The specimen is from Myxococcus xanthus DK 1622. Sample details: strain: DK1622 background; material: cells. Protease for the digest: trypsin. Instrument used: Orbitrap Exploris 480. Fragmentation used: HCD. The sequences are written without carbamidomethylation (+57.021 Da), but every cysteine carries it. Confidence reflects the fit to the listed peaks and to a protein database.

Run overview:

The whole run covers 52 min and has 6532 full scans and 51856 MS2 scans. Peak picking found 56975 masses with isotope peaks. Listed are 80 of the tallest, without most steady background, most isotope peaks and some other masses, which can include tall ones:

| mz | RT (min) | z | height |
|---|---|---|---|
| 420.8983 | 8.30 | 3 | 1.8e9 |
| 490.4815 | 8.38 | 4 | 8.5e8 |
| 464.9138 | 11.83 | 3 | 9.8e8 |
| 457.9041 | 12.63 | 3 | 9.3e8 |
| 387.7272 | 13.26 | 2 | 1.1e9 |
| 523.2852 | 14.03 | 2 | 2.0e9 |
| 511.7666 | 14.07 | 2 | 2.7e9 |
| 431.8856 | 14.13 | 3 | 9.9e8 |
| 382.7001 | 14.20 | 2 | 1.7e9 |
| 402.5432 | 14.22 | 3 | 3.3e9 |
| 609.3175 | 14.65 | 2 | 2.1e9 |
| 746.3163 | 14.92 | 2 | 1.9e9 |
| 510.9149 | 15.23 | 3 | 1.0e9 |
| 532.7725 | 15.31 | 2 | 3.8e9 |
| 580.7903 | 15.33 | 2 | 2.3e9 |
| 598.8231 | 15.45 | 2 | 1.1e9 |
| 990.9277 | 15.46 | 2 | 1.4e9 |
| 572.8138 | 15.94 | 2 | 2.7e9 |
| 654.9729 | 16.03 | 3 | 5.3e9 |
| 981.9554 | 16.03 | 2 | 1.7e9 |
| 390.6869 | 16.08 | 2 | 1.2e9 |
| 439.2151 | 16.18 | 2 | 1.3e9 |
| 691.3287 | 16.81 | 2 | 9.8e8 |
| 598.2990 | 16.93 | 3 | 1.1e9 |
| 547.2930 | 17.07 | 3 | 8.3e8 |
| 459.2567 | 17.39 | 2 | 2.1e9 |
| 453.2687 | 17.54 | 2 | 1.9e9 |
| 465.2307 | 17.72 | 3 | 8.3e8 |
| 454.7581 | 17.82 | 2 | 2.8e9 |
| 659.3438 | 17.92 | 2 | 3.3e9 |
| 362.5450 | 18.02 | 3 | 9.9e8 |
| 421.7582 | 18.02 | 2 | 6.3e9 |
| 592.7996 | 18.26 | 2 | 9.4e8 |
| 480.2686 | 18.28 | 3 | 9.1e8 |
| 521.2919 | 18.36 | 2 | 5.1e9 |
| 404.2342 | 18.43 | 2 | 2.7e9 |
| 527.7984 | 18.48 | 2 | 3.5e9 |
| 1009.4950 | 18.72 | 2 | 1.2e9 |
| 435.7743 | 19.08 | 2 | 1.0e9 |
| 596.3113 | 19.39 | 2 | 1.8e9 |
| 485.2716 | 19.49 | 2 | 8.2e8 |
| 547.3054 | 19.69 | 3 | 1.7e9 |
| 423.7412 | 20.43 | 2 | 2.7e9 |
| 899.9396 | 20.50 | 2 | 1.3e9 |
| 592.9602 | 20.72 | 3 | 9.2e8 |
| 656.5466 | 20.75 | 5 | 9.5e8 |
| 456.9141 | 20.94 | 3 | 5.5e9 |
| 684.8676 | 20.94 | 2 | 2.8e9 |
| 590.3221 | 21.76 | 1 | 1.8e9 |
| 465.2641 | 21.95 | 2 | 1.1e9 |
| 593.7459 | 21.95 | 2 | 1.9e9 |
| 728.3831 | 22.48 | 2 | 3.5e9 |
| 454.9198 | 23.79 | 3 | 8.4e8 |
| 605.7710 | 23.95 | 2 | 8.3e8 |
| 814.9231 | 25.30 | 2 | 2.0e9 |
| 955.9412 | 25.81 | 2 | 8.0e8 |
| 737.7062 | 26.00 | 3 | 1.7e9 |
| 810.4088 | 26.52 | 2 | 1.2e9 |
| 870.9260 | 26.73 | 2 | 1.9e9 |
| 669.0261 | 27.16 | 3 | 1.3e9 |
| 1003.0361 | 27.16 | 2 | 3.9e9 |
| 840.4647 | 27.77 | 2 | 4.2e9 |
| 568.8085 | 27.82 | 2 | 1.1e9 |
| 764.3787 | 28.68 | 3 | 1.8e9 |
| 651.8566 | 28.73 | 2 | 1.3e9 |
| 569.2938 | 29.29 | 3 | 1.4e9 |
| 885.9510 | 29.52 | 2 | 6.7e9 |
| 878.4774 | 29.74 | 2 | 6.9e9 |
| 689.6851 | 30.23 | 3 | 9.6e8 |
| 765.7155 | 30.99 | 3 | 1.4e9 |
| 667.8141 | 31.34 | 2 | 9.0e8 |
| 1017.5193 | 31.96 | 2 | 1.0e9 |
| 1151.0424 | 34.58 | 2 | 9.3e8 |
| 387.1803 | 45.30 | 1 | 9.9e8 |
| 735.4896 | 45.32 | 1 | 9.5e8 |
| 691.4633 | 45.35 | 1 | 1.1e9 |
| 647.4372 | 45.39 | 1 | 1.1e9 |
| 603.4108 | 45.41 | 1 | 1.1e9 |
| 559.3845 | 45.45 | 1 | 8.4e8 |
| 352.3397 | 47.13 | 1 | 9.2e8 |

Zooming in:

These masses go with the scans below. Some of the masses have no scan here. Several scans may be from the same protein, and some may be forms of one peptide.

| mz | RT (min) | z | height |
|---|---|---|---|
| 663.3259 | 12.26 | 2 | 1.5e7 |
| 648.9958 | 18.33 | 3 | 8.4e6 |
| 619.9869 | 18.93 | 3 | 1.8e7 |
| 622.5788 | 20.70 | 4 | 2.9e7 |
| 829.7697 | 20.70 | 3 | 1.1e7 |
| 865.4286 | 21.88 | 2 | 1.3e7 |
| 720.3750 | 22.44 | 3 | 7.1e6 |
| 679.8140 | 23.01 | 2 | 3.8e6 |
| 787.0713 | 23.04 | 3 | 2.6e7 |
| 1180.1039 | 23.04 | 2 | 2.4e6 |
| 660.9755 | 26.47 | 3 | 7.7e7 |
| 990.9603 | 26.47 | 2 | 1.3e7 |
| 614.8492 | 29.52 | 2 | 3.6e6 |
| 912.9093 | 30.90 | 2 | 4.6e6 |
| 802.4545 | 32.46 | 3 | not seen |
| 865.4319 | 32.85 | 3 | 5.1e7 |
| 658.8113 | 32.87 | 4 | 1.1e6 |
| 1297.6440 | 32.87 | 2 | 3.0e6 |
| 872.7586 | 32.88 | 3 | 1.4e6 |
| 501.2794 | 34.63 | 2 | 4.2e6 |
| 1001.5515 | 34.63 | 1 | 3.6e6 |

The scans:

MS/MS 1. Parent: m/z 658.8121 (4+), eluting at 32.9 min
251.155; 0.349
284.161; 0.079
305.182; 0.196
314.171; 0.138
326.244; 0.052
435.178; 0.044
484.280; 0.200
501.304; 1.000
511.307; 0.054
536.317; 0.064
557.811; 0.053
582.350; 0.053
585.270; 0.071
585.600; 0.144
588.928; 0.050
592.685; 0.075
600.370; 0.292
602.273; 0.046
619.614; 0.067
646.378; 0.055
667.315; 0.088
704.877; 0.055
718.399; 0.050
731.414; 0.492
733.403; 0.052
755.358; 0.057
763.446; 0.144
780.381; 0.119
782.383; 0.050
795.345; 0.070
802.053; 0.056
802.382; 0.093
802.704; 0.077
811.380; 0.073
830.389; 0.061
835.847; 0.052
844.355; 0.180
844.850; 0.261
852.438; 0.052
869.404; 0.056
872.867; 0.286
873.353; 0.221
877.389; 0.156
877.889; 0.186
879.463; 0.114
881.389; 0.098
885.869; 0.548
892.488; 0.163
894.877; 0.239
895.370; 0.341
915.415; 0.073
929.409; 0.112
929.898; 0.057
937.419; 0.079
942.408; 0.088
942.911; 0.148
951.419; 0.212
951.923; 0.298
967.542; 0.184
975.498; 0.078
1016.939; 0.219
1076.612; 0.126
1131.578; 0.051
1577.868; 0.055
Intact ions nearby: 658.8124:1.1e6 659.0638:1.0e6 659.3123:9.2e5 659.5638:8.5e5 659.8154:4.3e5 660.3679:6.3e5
Interpreted peaks: 251.155 y5^2; 284.161 PVS internal; 305.182 y3; 484.280 y5-17; 501.304 y5; 600.370 y6; 667.315 b6; 731.414 y7; 780.381 b7; 802.053 y22^3; 802.382 y22^3 13C; 844.355 b15^2; 844.850 b15^2 13C; 877.389 y16^2; 877.889 y16^2 13C; 879.463 b8; 885.869 b16-18^2; 894.877 b16^2; 942.408 b17-18^2; 942.911 b17-18^2 13C; 951.419 b17^2; 951.923 b17^2 13C; 1016.939 b18^2
Proposed peptide: DLATHELVPEEWGGDTIMVPVSAK and a calcium ion in place of two protons (+37.947 Da), position not fixed by the fragments
P(correct): 40%
From: Translation initiation factor IF-2 (infB, Q1DAM6), if the peptide is right

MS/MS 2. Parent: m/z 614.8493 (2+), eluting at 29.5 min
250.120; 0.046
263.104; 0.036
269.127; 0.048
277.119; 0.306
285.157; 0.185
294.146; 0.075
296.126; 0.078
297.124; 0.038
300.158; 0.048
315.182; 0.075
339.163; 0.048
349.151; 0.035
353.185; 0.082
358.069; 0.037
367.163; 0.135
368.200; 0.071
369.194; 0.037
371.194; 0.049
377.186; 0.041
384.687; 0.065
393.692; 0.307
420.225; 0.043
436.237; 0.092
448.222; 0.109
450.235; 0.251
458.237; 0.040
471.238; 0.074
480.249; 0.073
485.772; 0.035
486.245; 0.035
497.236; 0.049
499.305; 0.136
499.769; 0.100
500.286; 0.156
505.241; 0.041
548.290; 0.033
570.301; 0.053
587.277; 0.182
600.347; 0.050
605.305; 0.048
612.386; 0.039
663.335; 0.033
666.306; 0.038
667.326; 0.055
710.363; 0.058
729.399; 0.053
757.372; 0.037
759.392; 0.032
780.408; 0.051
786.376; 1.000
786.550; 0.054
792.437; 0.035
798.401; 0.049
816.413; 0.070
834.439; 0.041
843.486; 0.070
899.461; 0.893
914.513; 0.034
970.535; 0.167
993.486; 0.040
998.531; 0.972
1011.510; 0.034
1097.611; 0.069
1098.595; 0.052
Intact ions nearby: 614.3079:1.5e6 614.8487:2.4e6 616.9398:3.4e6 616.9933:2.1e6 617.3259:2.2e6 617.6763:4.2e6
Interpreted peaks: 384.687 b8-18^2; 393.692 b8^2; 450.235 b9^2; 471.238 b5; 499.769 b10^2; 570.301 b6; 786.376 b8; 899.461 b9; 970.535 a10; 998.531 b10
Proposed peptide: ARGADVTDIVVL
P(correct): 98%
From: Translation initiation factor IF-2 (infB, Q1DAM6)

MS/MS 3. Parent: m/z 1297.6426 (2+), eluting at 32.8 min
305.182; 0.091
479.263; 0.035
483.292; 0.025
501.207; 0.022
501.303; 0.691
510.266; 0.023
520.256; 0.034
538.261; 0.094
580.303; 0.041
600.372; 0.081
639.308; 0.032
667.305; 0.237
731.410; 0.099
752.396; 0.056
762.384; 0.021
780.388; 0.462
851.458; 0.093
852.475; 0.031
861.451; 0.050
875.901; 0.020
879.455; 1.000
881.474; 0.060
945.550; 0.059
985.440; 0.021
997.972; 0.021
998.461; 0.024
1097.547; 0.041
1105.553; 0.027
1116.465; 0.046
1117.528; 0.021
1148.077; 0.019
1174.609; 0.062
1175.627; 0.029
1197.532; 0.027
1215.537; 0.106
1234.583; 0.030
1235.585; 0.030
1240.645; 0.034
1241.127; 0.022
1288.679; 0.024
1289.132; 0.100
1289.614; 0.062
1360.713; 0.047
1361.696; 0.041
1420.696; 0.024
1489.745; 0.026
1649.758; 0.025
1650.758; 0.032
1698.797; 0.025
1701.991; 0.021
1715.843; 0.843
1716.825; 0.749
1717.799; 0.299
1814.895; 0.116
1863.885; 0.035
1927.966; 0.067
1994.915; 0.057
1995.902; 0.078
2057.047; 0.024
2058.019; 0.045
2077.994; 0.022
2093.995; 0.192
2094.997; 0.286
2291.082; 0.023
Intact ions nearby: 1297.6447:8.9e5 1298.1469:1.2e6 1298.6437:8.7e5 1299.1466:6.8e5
Interpreted peaks: 305.182 y3; 479.263 HELV internal; 483.292 y5-18; 501.303 y5; 510.266 a5; 520.256 b5-18; 538.261 b5; 600.372 y6; 639.308 a6; 667.305 b6; 731.410 y7; 752.396 a7; 762.384 b7-18; 780.388 b7; 851.458 a8; 861.451 b8-18; 875.901 b16^2; 879.455 b8; 945.550 y9; 997.972 b18^2; 1097.547 y20^2; 1105.553 b10; 1148.077 y21^2; 1174.609 y12; 1234.583 b11; 1235.585 b11 13C; 1289.132 p-17^2; 1360.713 y13; 1420.696 b12; 1489.745 y14; 1649.758 b15; 1650.758 b15 13C; 1698.797 y16-17; 1715.843 y16; 1814.895 y17; 1863.885 b17; 1927.966 y18; 1994.915 b18; 1995.902 b18 13C; 2057.047 y19; 2093.995 b19; 2094.997 b19 13C
Proposed peptide: DLATHELVPEEWGGDTIMVPVSAK
P(correct): 99%
From: Translation initiation factor IF-2 (infB, Q1DAM6)

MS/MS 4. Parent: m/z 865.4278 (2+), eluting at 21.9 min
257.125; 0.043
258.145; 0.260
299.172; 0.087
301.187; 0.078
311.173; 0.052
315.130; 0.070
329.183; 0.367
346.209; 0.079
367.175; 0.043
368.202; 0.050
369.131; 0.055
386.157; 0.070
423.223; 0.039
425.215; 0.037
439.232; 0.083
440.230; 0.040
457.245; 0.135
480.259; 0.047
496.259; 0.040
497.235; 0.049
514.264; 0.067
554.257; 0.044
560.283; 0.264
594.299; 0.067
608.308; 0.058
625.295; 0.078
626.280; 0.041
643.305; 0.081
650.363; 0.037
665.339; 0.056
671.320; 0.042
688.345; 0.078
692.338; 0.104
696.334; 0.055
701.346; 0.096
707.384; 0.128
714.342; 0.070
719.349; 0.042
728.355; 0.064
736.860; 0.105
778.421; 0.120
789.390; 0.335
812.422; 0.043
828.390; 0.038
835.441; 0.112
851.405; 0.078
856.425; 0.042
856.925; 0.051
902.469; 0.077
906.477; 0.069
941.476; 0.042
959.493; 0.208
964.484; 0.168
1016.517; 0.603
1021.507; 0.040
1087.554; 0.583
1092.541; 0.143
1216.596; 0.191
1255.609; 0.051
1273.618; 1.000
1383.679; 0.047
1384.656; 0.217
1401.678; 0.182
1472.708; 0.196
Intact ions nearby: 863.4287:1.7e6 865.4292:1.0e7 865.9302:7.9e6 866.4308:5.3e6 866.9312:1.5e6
Interpreted peaks: 257.125 AQG internal; 258.145 b3; 299.172 VAQ internal; 301.187 a4; 311.173 b4-18; 315.130 QGE internal; 329.183 b4; 367.175 TQH internal; 423.223 y4; 439.232 b5-18; 457.245 b5; 480.259 ITQH internal; 497.235 b6-17; 514.264 b6; 560.283 y5; 625.295 b7-18; 626.280 b7-17; 643.305 b7; 671.320 y6-17; 688.345 y6; 692.338 y14-18^2; 696.334 b8-18; 701.346 y14^2; 714.342 b8; 728.355 y15-17^2; 736.860 y15^2; 789.390 y7; 828.390 b10; 856.425 p-18^2; 856.925 p-17^2; 902.469 y8; 941.476 b11; 959.493 y9; 1016.517 y10; 1087.554 y11; 1216.596 y12; 1255.609 y13-18; 1273.618 y13; 1383.679 y14-18; 1384.656 y14-17; 1401.678 y14; 1472.708 y15
Proposed peptide: ASVAQGEAGGITQHIGAY
P(correct): 99%
From: Translation initiation factor IF-2 (infB, Q1DAM6)

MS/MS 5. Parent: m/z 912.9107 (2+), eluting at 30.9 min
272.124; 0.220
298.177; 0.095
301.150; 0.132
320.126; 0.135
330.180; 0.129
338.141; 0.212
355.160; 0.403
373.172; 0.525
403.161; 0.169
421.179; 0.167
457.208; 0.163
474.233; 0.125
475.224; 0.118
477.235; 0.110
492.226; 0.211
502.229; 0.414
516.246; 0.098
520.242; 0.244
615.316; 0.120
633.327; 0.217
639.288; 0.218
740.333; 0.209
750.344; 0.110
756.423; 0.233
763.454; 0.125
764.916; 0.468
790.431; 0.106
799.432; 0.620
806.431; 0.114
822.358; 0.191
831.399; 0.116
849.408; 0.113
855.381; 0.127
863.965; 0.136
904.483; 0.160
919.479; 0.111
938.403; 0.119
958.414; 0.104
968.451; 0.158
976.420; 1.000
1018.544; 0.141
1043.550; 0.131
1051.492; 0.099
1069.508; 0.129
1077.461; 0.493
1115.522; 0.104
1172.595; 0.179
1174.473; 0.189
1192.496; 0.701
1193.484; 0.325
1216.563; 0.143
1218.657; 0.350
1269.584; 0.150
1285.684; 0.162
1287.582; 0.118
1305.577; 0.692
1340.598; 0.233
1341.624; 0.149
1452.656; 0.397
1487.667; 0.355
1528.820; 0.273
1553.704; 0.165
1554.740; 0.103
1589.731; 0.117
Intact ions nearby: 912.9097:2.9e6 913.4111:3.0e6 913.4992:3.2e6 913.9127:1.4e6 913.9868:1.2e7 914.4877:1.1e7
Interpreted peaks: 272.124 b3; 320.126 y3-18; 338.141 y3; 355.160 b4-18; 373.172 b4; 477.235 TFLD internal; 502.229 b5-18; 520.242 b5; 615.316 b6-18; 633.327 b6; 639.288 PGHEAF internal; 822.358 y7; 831.399 b8-18; 849.408 b8; 958.414 y9-18; 976.420 y9; 1077.461 y10; 1174.473 y11-18; 1192.496 y11; 1269.584 b12; 1287.582 y12-18; 1305.577 y12; 1340.598 b13; 1452.656 y13; 1487.667 b14; 1553.704 y14
Proposed peptide: GDVTFLDTPGHEAFTSM
P(correct): 99%
From: Translation initiation factor IF-2 (infB, Q1DAM6)

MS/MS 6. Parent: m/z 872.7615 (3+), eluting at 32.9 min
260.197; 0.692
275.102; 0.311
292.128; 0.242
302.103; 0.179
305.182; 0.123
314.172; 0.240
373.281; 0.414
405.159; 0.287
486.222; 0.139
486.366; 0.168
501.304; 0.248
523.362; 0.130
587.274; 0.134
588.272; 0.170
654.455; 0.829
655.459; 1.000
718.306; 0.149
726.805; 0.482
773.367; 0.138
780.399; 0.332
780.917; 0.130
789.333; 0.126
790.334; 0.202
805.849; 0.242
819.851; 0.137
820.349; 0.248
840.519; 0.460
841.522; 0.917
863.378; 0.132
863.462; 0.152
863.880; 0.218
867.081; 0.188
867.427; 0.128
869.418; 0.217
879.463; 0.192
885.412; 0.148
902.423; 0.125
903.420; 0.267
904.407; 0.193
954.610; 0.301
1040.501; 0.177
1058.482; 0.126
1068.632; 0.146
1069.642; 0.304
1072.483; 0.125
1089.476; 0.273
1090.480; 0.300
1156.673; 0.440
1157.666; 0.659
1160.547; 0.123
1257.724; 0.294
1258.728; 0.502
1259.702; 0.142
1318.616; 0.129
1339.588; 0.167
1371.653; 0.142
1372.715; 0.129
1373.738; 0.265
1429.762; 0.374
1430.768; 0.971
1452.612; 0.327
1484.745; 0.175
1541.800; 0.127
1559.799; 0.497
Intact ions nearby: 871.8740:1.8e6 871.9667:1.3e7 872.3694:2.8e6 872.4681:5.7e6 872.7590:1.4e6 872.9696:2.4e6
Interpreted peaks: none
Proposed peptide: unidentified

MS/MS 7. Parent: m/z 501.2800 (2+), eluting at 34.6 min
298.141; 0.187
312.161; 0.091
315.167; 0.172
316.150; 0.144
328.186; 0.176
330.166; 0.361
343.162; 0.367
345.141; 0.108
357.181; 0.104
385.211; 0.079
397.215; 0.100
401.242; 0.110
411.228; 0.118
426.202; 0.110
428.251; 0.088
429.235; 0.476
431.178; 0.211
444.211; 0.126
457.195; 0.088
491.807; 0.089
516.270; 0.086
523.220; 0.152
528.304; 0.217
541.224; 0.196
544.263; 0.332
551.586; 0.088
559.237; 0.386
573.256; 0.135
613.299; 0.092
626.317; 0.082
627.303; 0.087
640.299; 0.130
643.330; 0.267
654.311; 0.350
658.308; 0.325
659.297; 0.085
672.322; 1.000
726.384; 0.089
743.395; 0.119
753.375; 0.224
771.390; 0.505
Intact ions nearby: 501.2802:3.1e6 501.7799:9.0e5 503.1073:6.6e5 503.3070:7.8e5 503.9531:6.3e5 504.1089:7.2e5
Relative to scan 2, the neutral mass is about 227.14 Da lighter. Shifted by that mass: that scan's b6 to 343.162 (b4 here), b8 to 559.237 (b6 here), b9 to 672.322 (b7 here), b10 to 771.390 (b8 here).
Interpreted peaks: 298.141 DVT-18 internal; 315.167 a4; 316.150 DVT internal; 328.186 DIV internal; 330.166 TDI internal; 343.162 b4; 426.202 b5-18; 429.235 VTDI internal; 431.178 DVTD internal; 444.211 b5; 541.224 b6-18; 559.237 b6; 654.311 b7-18; 672.322 b7; 743.395 a8; 753.375 b8-18; 771.390 b8
Proposed peptide: GADVTDIVVL
P(correct): 98%
From: Translation initiation factor IF-2 (infB, Q1DAM6)

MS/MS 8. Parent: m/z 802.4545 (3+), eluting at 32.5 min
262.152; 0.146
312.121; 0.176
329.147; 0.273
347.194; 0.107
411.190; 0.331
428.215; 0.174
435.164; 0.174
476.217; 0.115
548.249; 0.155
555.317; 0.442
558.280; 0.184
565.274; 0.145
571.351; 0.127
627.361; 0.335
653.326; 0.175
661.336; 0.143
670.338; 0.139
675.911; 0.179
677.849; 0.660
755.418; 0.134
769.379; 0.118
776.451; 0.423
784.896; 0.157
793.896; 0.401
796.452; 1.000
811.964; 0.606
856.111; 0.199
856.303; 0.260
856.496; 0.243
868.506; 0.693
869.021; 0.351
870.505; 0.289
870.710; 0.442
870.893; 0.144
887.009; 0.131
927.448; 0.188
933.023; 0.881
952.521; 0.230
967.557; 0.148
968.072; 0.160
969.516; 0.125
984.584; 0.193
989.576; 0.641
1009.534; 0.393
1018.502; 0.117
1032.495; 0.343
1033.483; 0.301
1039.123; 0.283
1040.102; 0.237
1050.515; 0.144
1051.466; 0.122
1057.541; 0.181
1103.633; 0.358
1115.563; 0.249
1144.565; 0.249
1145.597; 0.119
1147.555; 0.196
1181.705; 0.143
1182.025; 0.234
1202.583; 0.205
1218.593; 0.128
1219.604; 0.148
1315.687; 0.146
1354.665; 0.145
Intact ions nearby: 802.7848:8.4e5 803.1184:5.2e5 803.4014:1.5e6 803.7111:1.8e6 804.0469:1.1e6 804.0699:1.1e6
Interpreted peaks: 312.121 b3-17; 329.147 b3; 347.194 y3; 411.190 b4-17; 428.215 b4; 627.361 y6-17; 653.326 b6-17; 670.338 b6; 675.911 y13^2; 776.451 y15^2; 796.452 p-18^3; 811.964 y16^2; 868.506 y17^2; 870.505 y9-17; 933.023 y18^2; 967.557 y10-17; 984.584 y10; 989.576 y19^2; 1039.123 y20^2; 1103.633 y21^2
Proposed peptide: QAEVLELASNPLRPSVGAIIEAK
P(correct): 90%
From: Translation initiation factor IF-2 (infB, Q1DAM6)

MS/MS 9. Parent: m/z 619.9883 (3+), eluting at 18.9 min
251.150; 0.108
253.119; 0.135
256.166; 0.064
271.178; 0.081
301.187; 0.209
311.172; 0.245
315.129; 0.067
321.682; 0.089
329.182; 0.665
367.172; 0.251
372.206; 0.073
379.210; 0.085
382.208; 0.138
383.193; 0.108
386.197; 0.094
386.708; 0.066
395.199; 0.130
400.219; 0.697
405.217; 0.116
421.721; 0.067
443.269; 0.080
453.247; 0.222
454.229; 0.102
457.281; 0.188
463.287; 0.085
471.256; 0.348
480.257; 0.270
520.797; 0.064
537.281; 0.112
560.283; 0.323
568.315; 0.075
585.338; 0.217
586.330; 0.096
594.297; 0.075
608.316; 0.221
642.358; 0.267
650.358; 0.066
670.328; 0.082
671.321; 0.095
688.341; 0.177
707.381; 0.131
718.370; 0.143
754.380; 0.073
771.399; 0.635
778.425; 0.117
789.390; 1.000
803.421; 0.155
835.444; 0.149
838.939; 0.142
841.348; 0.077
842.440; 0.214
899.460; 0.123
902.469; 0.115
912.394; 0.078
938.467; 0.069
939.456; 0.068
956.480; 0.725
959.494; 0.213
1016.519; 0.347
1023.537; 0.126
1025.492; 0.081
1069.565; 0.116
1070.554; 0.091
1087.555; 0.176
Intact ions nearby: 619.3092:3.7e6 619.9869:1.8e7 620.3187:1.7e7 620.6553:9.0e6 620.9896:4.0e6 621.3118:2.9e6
Relative to scan 4, the neutral mass is about 128.10 Da heavier. Shared peaks include that scan's y5, y6, y7, y8, y9, y10 and y11. Shifted by that mass: scan 4's b4 to 457.281 (b5 here), b5 to 585.338 (b6 here), b6 to 642.358 (b7 here), b7 to 771.399 (b8 here), b8 to 842.440 (b9 here).
Interpreted peaks: 251.150 HI internal; 253.119 y2; 315.129 QGE internal; 321.682 b7^2; 329.182 ASVA internal; 367.172 TQH internal; 379.210 QHI internal; 395.199 y7^2; 400.219 GITQ internal; 421.721 b9^2; 457.281 b5; 480.257 y9^2; 560.283 y5; 568.315 b6-17; 585.338 b6; 642.358 b7; 671.321 y6-17; 688.341 y6; 718.370 b15^2; 754.380 b8-17; 771.399 b8; 789.390 y7; 803.421 b17^2; 838.939 b18^2; 842.440 b9; 899.460 b10; 902.469 y8; 938.467 b11-18; 939.456 b11-17; 956.480 b11; 959.494 y9; 1016.519 y10; 1069.565 b12; 1087.555 y11
Proposed peptide: KASVAQGEAGGITQHIGAY
P(correct): 99%
From: Translation initiation factor IF-2 (infB, Q1DAM6)

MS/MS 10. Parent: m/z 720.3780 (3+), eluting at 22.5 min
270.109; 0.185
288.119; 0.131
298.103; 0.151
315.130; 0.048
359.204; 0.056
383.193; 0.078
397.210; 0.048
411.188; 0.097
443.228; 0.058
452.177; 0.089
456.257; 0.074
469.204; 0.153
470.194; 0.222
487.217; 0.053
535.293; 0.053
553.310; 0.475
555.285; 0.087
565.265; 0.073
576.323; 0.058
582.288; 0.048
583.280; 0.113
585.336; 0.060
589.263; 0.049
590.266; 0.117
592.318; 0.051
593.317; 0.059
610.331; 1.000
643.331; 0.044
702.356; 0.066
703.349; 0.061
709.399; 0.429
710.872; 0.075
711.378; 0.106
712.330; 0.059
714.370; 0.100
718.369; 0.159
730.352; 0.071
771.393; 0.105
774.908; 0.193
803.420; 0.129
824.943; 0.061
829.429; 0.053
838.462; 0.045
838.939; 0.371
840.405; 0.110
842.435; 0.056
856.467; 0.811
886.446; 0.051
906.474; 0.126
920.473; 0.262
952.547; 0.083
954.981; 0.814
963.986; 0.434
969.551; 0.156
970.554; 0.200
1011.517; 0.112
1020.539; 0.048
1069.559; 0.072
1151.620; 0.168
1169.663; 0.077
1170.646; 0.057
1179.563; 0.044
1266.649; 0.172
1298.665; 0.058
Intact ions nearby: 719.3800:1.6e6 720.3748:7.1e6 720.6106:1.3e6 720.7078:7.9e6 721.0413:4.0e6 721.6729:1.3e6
Compared with scan 9, the neutral mass is about 301.17 Da heavier. Shared peaks include that scan's b6, b8, b9, b12, b15^2, b17^2 and b18^2.
Interpreted peaks: 315.130 QGE internal; 585.336 b6; 593.317 y11-18^2; 714.370 p-18^3; 718.369 b15^2; 771.393 b8; 774.908 b16^2; 803.420 b17^2; 838.939 b18^2; 842.435 b9; 920.473 b19^2; 954.981 b20-18^2; 963.986 b20^2; 1011.517 b21-18^2; 1020.539 b21^2; 1069.559 b12; 1298.665 b14
Proposed peptide: KASVAQGEAGGITQHIGAYSIT
P(correct): 99%
From: Translation initiation factor IF-2 (infB, Q1DAM6)

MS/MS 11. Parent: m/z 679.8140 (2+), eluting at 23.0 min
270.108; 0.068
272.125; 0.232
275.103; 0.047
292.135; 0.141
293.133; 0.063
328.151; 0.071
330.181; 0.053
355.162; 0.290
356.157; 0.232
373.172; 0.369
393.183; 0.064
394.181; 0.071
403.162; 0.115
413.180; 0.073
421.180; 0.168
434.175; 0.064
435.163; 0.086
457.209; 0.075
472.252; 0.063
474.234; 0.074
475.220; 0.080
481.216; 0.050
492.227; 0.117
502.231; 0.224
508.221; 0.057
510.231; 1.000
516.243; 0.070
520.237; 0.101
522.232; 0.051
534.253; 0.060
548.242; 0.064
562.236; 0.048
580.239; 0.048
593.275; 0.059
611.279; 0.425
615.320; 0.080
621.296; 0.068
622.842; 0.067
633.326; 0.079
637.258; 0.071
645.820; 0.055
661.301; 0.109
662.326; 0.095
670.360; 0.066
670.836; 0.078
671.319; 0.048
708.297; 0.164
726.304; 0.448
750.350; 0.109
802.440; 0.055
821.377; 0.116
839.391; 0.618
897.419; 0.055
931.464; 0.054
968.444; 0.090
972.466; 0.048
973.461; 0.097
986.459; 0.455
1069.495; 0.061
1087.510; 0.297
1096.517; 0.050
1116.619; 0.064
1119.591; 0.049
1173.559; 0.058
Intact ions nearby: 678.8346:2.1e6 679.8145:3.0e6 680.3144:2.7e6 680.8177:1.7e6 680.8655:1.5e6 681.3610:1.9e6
Against scan 5, this peptide measures about 466.19 Da lighter. The peaks in common include scan 5's b3, b4, b5 and b6. Moved by the same mass: scan 5's y7 to 356.157 (y3 here), y9 to 510.231 (y5 here), y10 to 611.279 (y6 here), y11 to 726.304 (y7 here), y12 to 839.391 (y8 here).
Interpreted peaks: 272.125 b3; 355.162 b4-18; 356.157 y3; 373.172 b4; 413.180 y4; 421.180 PGHE internal; 502.231 b5-18; 510.231 y5; 520.237 b5; 611.279 y6; 615.320 b6-18; 633.326 b6; 708.297 y7-18; 726.304 y7; 821.377 y8-18; 839.391 y8; 968.444 y9-18; 986.459 y9; 1069.495 y10-18; 1087.510 y10
Proposed peptide: GDVTFLDTPGHEA
P(correct): 99%
From: Translation initiation factor IF-2 (infB, Q1DAM6)

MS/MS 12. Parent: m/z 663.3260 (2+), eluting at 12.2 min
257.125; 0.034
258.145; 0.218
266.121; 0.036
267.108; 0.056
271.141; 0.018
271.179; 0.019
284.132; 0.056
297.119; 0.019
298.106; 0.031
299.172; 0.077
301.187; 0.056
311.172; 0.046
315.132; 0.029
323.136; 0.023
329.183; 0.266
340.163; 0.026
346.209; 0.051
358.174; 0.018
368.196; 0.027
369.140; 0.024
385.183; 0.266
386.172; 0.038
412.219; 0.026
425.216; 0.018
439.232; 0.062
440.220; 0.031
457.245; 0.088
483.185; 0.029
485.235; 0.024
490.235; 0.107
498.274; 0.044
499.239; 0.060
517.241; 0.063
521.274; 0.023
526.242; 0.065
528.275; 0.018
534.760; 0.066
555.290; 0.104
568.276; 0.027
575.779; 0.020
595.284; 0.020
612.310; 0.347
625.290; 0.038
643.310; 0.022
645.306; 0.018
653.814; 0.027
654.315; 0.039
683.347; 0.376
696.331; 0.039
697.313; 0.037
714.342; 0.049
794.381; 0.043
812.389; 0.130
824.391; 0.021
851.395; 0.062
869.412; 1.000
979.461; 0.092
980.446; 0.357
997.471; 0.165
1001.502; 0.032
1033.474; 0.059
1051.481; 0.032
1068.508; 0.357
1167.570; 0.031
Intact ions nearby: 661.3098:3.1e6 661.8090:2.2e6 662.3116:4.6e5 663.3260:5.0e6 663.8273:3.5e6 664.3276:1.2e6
Against scan 4, this peptide measures about 404.20 Da lighter. Recurring here: scan 4's b3, b4, b5, b7 and b8. Moved by the same mass: that scan's y7 to 385.183 (y3 here), y9 to 555.290 (y5 here), y10 to 612.310 (y6 here), y11 to 683.347 (y7 here), y12 to 812.389 (y8 here).
Interpreted peaks: 257.125 AQG internal; 258.145 b3; 267.108 y2-17; 284.132 y2; 297.119 QGE-18 internal; 299.172 VAQ internal; 301.187 a4; 311.172 b4-18; 315.132 QGE internal; 329.183 b4; 385.183 y3; 439.232 b5-18; 457.245 b5; 490.235 y10-18^2; 499.239 y10^2; 526.242 y11-17^2; 534.760 y11^2; 555.290 y5; 575.779 y12-17^2; 595.284 y6-17; 612.310 y6; 625.290 b7-18; 643.310 b7; 654.315 p-18^2; 683.347 y7; 696.331 b8-18; 697.313 b8-17; 714.342 b8; 794.381 y8-18; 812.389 y8; 851.395 y9-18; 869.412 y9; 979.461 y10-18; 980.446 y10-17; 997.471 y10; 1051.481 y11-17; 1068.508 y11; 1167.570 y12
Proposed peptide: ASVAQGEAGGITQH
P(correct): 99%
From: Translation initiation factor IF-2 (infB, Q1DAM6)

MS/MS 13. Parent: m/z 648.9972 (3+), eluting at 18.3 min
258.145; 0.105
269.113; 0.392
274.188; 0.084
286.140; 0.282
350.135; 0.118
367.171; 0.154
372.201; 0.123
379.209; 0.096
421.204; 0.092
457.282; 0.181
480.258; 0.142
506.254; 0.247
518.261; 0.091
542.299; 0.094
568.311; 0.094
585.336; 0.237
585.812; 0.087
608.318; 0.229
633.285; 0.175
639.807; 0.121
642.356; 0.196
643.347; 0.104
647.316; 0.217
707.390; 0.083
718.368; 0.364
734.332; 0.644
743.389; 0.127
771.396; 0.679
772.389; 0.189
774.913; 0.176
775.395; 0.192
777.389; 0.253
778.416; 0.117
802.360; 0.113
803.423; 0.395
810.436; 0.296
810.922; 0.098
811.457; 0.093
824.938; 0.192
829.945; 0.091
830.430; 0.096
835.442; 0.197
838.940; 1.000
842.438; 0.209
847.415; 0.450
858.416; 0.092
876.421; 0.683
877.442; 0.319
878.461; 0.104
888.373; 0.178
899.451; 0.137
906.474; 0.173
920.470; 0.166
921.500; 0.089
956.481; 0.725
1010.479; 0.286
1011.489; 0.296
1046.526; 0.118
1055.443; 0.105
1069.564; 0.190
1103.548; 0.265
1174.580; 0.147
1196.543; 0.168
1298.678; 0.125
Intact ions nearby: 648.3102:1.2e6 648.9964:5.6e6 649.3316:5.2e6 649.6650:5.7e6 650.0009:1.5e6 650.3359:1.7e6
Against scan 9, this peptide measures about 87.03 Da heavier. Recurring here: scan 9's b8, b9, b10, b11, b12, b15^2, b17^2 and b18^2. Moved by the same mass: that scan's y5 to 647.316 (y6 here), y7 to 876.421 (y8 here), y9 to 1046.526 (y10 here), y10 to 1103.548 (y11 here), y11 to 1174.580 (y12 here).
Interpreted peaks: 258.145 ASV internal; 269.113 y2; 367.171 TQH internal; 379.209 QHI internal; 457.282 b5; 480.258 ITQH internal; 568.311 b6-17; 585.336 b6; 585.812 b13^2; 642.356 b7; 647.316 y6; 718.368 b15^2; 771.396 b8; 774.913 b16^2; 803.423 b17^2; 830.430 b18-17^2; 838.940 b18^2; 842.438 b9; 858.416 y8-18; 876.421 y8; 899.451 b10; 920.470 b19^2; 956.481 b11; 1046.526 y10; 1069.564 b12; 1103.548 y11; 1174.580 y12; 1298.678 b14
Proposed peptide: KASVAQGEAGGITQHIGAYS
P(correct): 99%
From: Translation initiation factor IF-2 (infB, Q1DAM6)

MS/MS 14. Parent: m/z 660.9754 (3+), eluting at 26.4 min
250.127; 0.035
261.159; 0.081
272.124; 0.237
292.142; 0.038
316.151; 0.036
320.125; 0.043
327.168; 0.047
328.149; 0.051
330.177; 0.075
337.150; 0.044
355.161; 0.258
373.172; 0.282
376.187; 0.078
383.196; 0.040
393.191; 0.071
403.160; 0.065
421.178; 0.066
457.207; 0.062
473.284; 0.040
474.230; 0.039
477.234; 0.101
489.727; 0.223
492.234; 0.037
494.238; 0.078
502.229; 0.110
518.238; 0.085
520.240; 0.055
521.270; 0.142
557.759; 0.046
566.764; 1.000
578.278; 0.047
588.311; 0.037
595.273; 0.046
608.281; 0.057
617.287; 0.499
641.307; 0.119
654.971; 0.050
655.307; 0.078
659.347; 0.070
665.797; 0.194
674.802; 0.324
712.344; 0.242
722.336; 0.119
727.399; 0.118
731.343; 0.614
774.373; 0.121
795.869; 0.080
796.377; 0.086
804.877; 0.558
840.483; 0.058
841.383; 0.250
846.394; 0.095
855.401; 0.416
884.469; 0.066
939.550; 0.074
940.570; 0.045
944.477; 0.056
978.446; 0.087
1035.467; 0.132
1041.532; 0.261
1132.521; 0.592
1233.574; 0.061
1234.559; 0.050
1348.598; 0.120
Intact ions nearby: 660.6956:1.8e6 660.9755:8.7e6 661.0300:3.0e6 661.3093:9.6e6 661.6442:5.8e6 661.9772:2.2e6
Relative to scan 5, the neutral mass is about 156.10 Da heavier. Recurring here: that scan's b3, b4 and b5. Moved by the same mass: that scan's y3 to 494.238 (y4 here), y7 to 978.446 (y8 here), y9 to 1132.521 (y10 here), y10 to 1233.574 (y11 here), y11 to 1348.598 (y12 here).
Interpreted peaks: 261.159 FL internal; 272.124 b3; 292.142 PGH internal; 316.151 DVT internal; 320.125 TSM internal; 355.161 b4-18; 373.172 b4; 376.187 FLD internal; 393.191 y3; 477.234 TFLD internal; 489.727 y8^2; 494.238 y4; 502.229 b5-18; 518.238 y9^2; 520.240 b5; 557.759 y10-18^2; 566.764 y10^2; 608.281 y11-18^2; 617.287 y11^2; 641.307 y5; 654.971 p-18^3; 655.307 p-18^3 13C; 665.797 y12-18^2; 674.802 y12^2; 712.344 y6; 722.336 y13-18^2; 731.343 y13^2; 795.869 y14-18^2; 796.377 y14-18^2 13C; 804.877 y14^2; 841.383 y7; 846.394 y15-18^2; 855.401 y15^2; 978.446 y8; 1035.467 y9; 1132.521 y10; 1233.574 y11; 1348.598 y12
Proposed peptide: GDVTFLDTPGHEAFTSMR
P(correct): 99%
From: Translation initiation factor IF-2 (infB, Q1DAM6)
Probably mixed in: LVGEAEKLVPGIDADNLAR/3 at m/z 660.70, with 473.284 y4; 588.311 y5; 659.347 y6; 727.399 b7; 774.373 y7; 840.483 b8; 939.550 b9; 944.477 y9; 1041.532 y10

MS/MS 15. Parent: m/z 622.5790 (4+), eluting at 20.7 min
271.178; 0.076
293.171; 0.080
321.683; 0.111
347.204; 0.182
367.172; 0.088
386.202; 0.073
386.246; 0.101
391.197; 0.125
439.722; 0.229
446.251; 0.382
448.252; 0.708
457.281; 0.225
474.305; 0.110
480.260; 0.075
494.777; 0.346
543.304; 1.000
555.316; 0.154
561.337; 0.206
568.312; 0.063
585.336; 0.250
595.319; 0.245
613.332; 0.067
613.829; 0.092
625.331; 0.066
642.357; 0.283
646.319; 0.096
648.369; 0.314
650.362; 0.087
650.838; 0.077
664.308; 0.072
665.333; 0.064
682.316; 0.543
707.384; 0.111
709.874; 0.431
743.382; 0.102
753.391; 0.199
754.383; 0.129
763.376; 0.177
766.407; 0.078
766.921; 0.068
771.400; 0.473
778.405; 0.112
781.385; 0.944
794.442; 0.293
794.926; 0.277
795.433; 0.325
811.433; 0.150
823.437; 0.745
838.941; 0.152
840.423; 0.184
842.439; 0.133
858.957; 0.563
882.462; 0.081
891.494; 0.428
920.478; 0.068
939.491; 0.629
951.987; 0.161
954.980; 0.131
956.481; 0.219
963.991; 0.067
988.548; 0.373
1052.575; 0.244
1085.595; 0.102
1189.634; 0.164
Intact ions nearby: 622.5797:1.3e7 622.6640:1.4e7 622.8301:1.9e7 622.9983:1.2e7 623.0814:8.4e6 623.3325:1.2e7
Against scan 10, this peptide measures about 328.17 Da heavier. Shared peaks include scan 10's b6, b8, b9, b18^2, b19^2 and b20^2.
Interpreted peaks: 293.171 b6^2; 321.683 b7^2; 347.204 y3; 367.172 TQH internal; 386.202 b8^2; 448.252 y4; 457.281 b5; 480.260 ITQH internal; 561.337 y5; 568.312 b6-17; 585.336 b6; 595.319 y11^2; 625.331 b7-17; 642.357 b7; 648.369 y6; 650.838 y12-17^2; 709.874 y13^2; 753.391 b8-18; 771.400 b8; 794.926 y15^2; 795.433 y15^2 13C; 811.433 y7; 823.437 y16^2; 838.941 b18^2; 842.439 b9; 858.957 y17^2; 882.462 y8; 920.478 b19^2; 939.491 y9; 951.987 y19^2; 954.980 b20-18^2; 956.481 b11; 963.991 b20^2; 1052.575 y10; 1189.634 y11
Proposed peptide: KASVAQGEAGGITQHIGAYSITTAR
P(correct): 99%
From: Translation initiation factor IF-2 (infB, Q1DAM6)
Probably mixed in: HASLTGDVPPPPAAPPDVK/3 at m/z 622.66, with 555.316 y5; 682.316 b7; 781.385 b8; 794.442 y8; 891.494 y9; 988.548 y10; 1085.595 y11

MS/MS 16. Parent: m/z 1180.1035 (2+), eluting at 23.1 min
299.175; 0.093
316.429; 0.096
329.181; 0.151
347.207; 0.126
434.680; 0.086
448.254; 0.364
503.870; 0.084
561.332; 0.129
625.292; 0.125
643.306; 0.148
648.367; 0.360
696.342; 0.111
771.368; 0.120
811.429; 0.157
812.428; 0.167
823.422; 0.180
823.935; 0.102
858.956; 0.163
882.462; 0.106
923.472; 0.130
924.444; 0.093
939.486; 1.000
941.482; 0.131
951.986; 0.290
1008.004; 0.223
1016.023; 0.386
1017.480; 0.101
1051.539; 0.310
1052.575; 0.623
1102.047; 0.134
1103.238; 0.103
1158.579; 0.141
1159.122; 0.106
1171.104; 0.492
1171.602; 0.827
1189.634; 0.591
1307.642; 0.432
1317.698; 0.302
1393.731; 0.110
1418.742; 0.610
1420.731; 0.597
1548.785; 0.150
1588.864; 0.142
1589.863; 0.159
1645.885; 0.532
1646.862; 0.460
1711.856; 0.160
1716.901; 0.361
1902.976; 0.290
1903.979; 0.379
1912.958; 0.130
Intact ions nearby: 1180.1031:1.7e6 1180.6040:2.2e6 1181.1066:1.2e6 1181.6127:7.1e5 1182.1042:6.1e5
Against scan 15, this peptide measures about 128.09 Da lighter. The peaks in common include scan 15's y7, y8, y9, y10, y11, y16^2, y17^2 and y19^2. Shifted by that mass: that scan's b5 to 329.181 (b4 here), b8 to 643.306 (b7 here).
Interpreted peaks: 329.181 b4; 347.207 y3; 448.254 y4; 561.332 y5; 625.292 b7-18; 643.306 b7; 648.367 y6; 696.342 b8-18; 771.368 b9; 811.429 y7; 823.422 y16^2; 858.956 y17^2; 882.462 y8; 923.472 y18^2; 924.444 b11-17; 939.486 y9; 941.482 b11; 951.986 y19^2; 1016.023 y20^2; 1051.539 y21^2; 1052.575 y10; 1171.104 p-18^2; 1171.602 p-17^2; 1189.634 y11; 1307.642 b14; 1317.698 y12; 1418.742 y13; 1420.731 b15; 1548.785 b17; 1588.864 y15; 1589.863 y15 13C; 1645.885 y16; 1711.856 b18; 1716.901 y17; 1902.976 y19; 1903.979 y19 13C
Proposed peptide: ASVAQGEAGGITQHIGAYSITTAR
P(correct): 99%
From: Translation initiation factor IF-2 (infB, Q1DAM6)

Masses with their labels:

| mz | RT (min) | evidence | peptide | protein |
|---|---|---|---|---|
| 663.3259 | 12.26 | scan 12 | ASVAQGEAGGITQH | infB |
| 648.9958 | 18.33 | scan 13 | KASVAQGEAGGITQHIGAYS | infB |
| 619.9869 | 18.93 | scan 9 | KASVAQGEAGGITQHIGAY | infB |
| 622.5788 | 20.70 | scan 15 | KASVAQGEAGGITQHIGAYSITTAR | infB |
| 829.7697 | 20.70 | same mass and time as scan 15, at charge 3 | KASVAQGEAGGITQHIGAYSITTAR | infB |
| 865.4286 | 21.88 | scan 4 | ASVAQGEAGGITQHIGAY | infB |
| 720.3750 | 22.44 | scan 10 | KASVAQGEAGGITQHIGAYSIT | infB |
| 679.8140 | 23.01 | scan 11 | GDVTFLDTPGHEA | infB |
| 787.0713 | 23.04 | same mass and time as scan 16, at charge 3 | ASVAQGEAGGITQHIGAYSITTAR | infB |
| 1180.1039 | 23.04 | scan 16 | ASVAQGEAGGITQHIGAYSITTAR | infB |
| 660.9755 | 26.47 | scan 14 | GDVTFLDTPGHEAFTSMR | infB |
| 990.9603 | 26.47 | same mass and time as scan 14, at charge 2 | GDVTFLDTPGHEAFTSMR | infB |
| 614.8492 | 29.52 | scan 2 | ARGADVTDIVVL | infB |
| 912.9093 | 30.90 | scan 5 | GDVTFLDTPGHEAFTSM | infB |
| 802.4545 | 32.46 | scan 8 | QAEVLELASNPLRPSVGAIIEAK | infB |
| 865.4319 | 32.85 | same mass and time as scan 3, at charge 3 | DLATHELVPEEWGGDTIMVPVSAK | infB |
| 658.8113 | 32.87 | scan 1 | DLATHELVPEEWGGDTIMVPVSAK with a calcium ion in place of two protons (+37.947 Da); the site is not settled (only a guess) | infB, if the peptide is right |
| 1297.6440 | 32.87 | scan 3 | DLATHELVPEEWGGDTIMVPVSAK | infB |
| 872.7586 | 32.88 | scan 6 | unassigned | - |
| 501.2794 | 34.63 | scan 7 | GADVTDIVVL | infB |
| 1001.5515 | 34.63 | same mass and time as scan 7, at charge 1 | GADVTDIVVL | infB |

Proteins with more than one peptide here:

- Scans 2, 3, 4, 5, 7, 8, 9, 10, 11, 12, 13, 14, 15 and 16: 14 peptides of Translation initiation factor IF-2 (infB, Q1DAM6). These scans cover residues 594-648, 694-717 and 732-754 of its 1072 residues. Scan 1 may belong here too.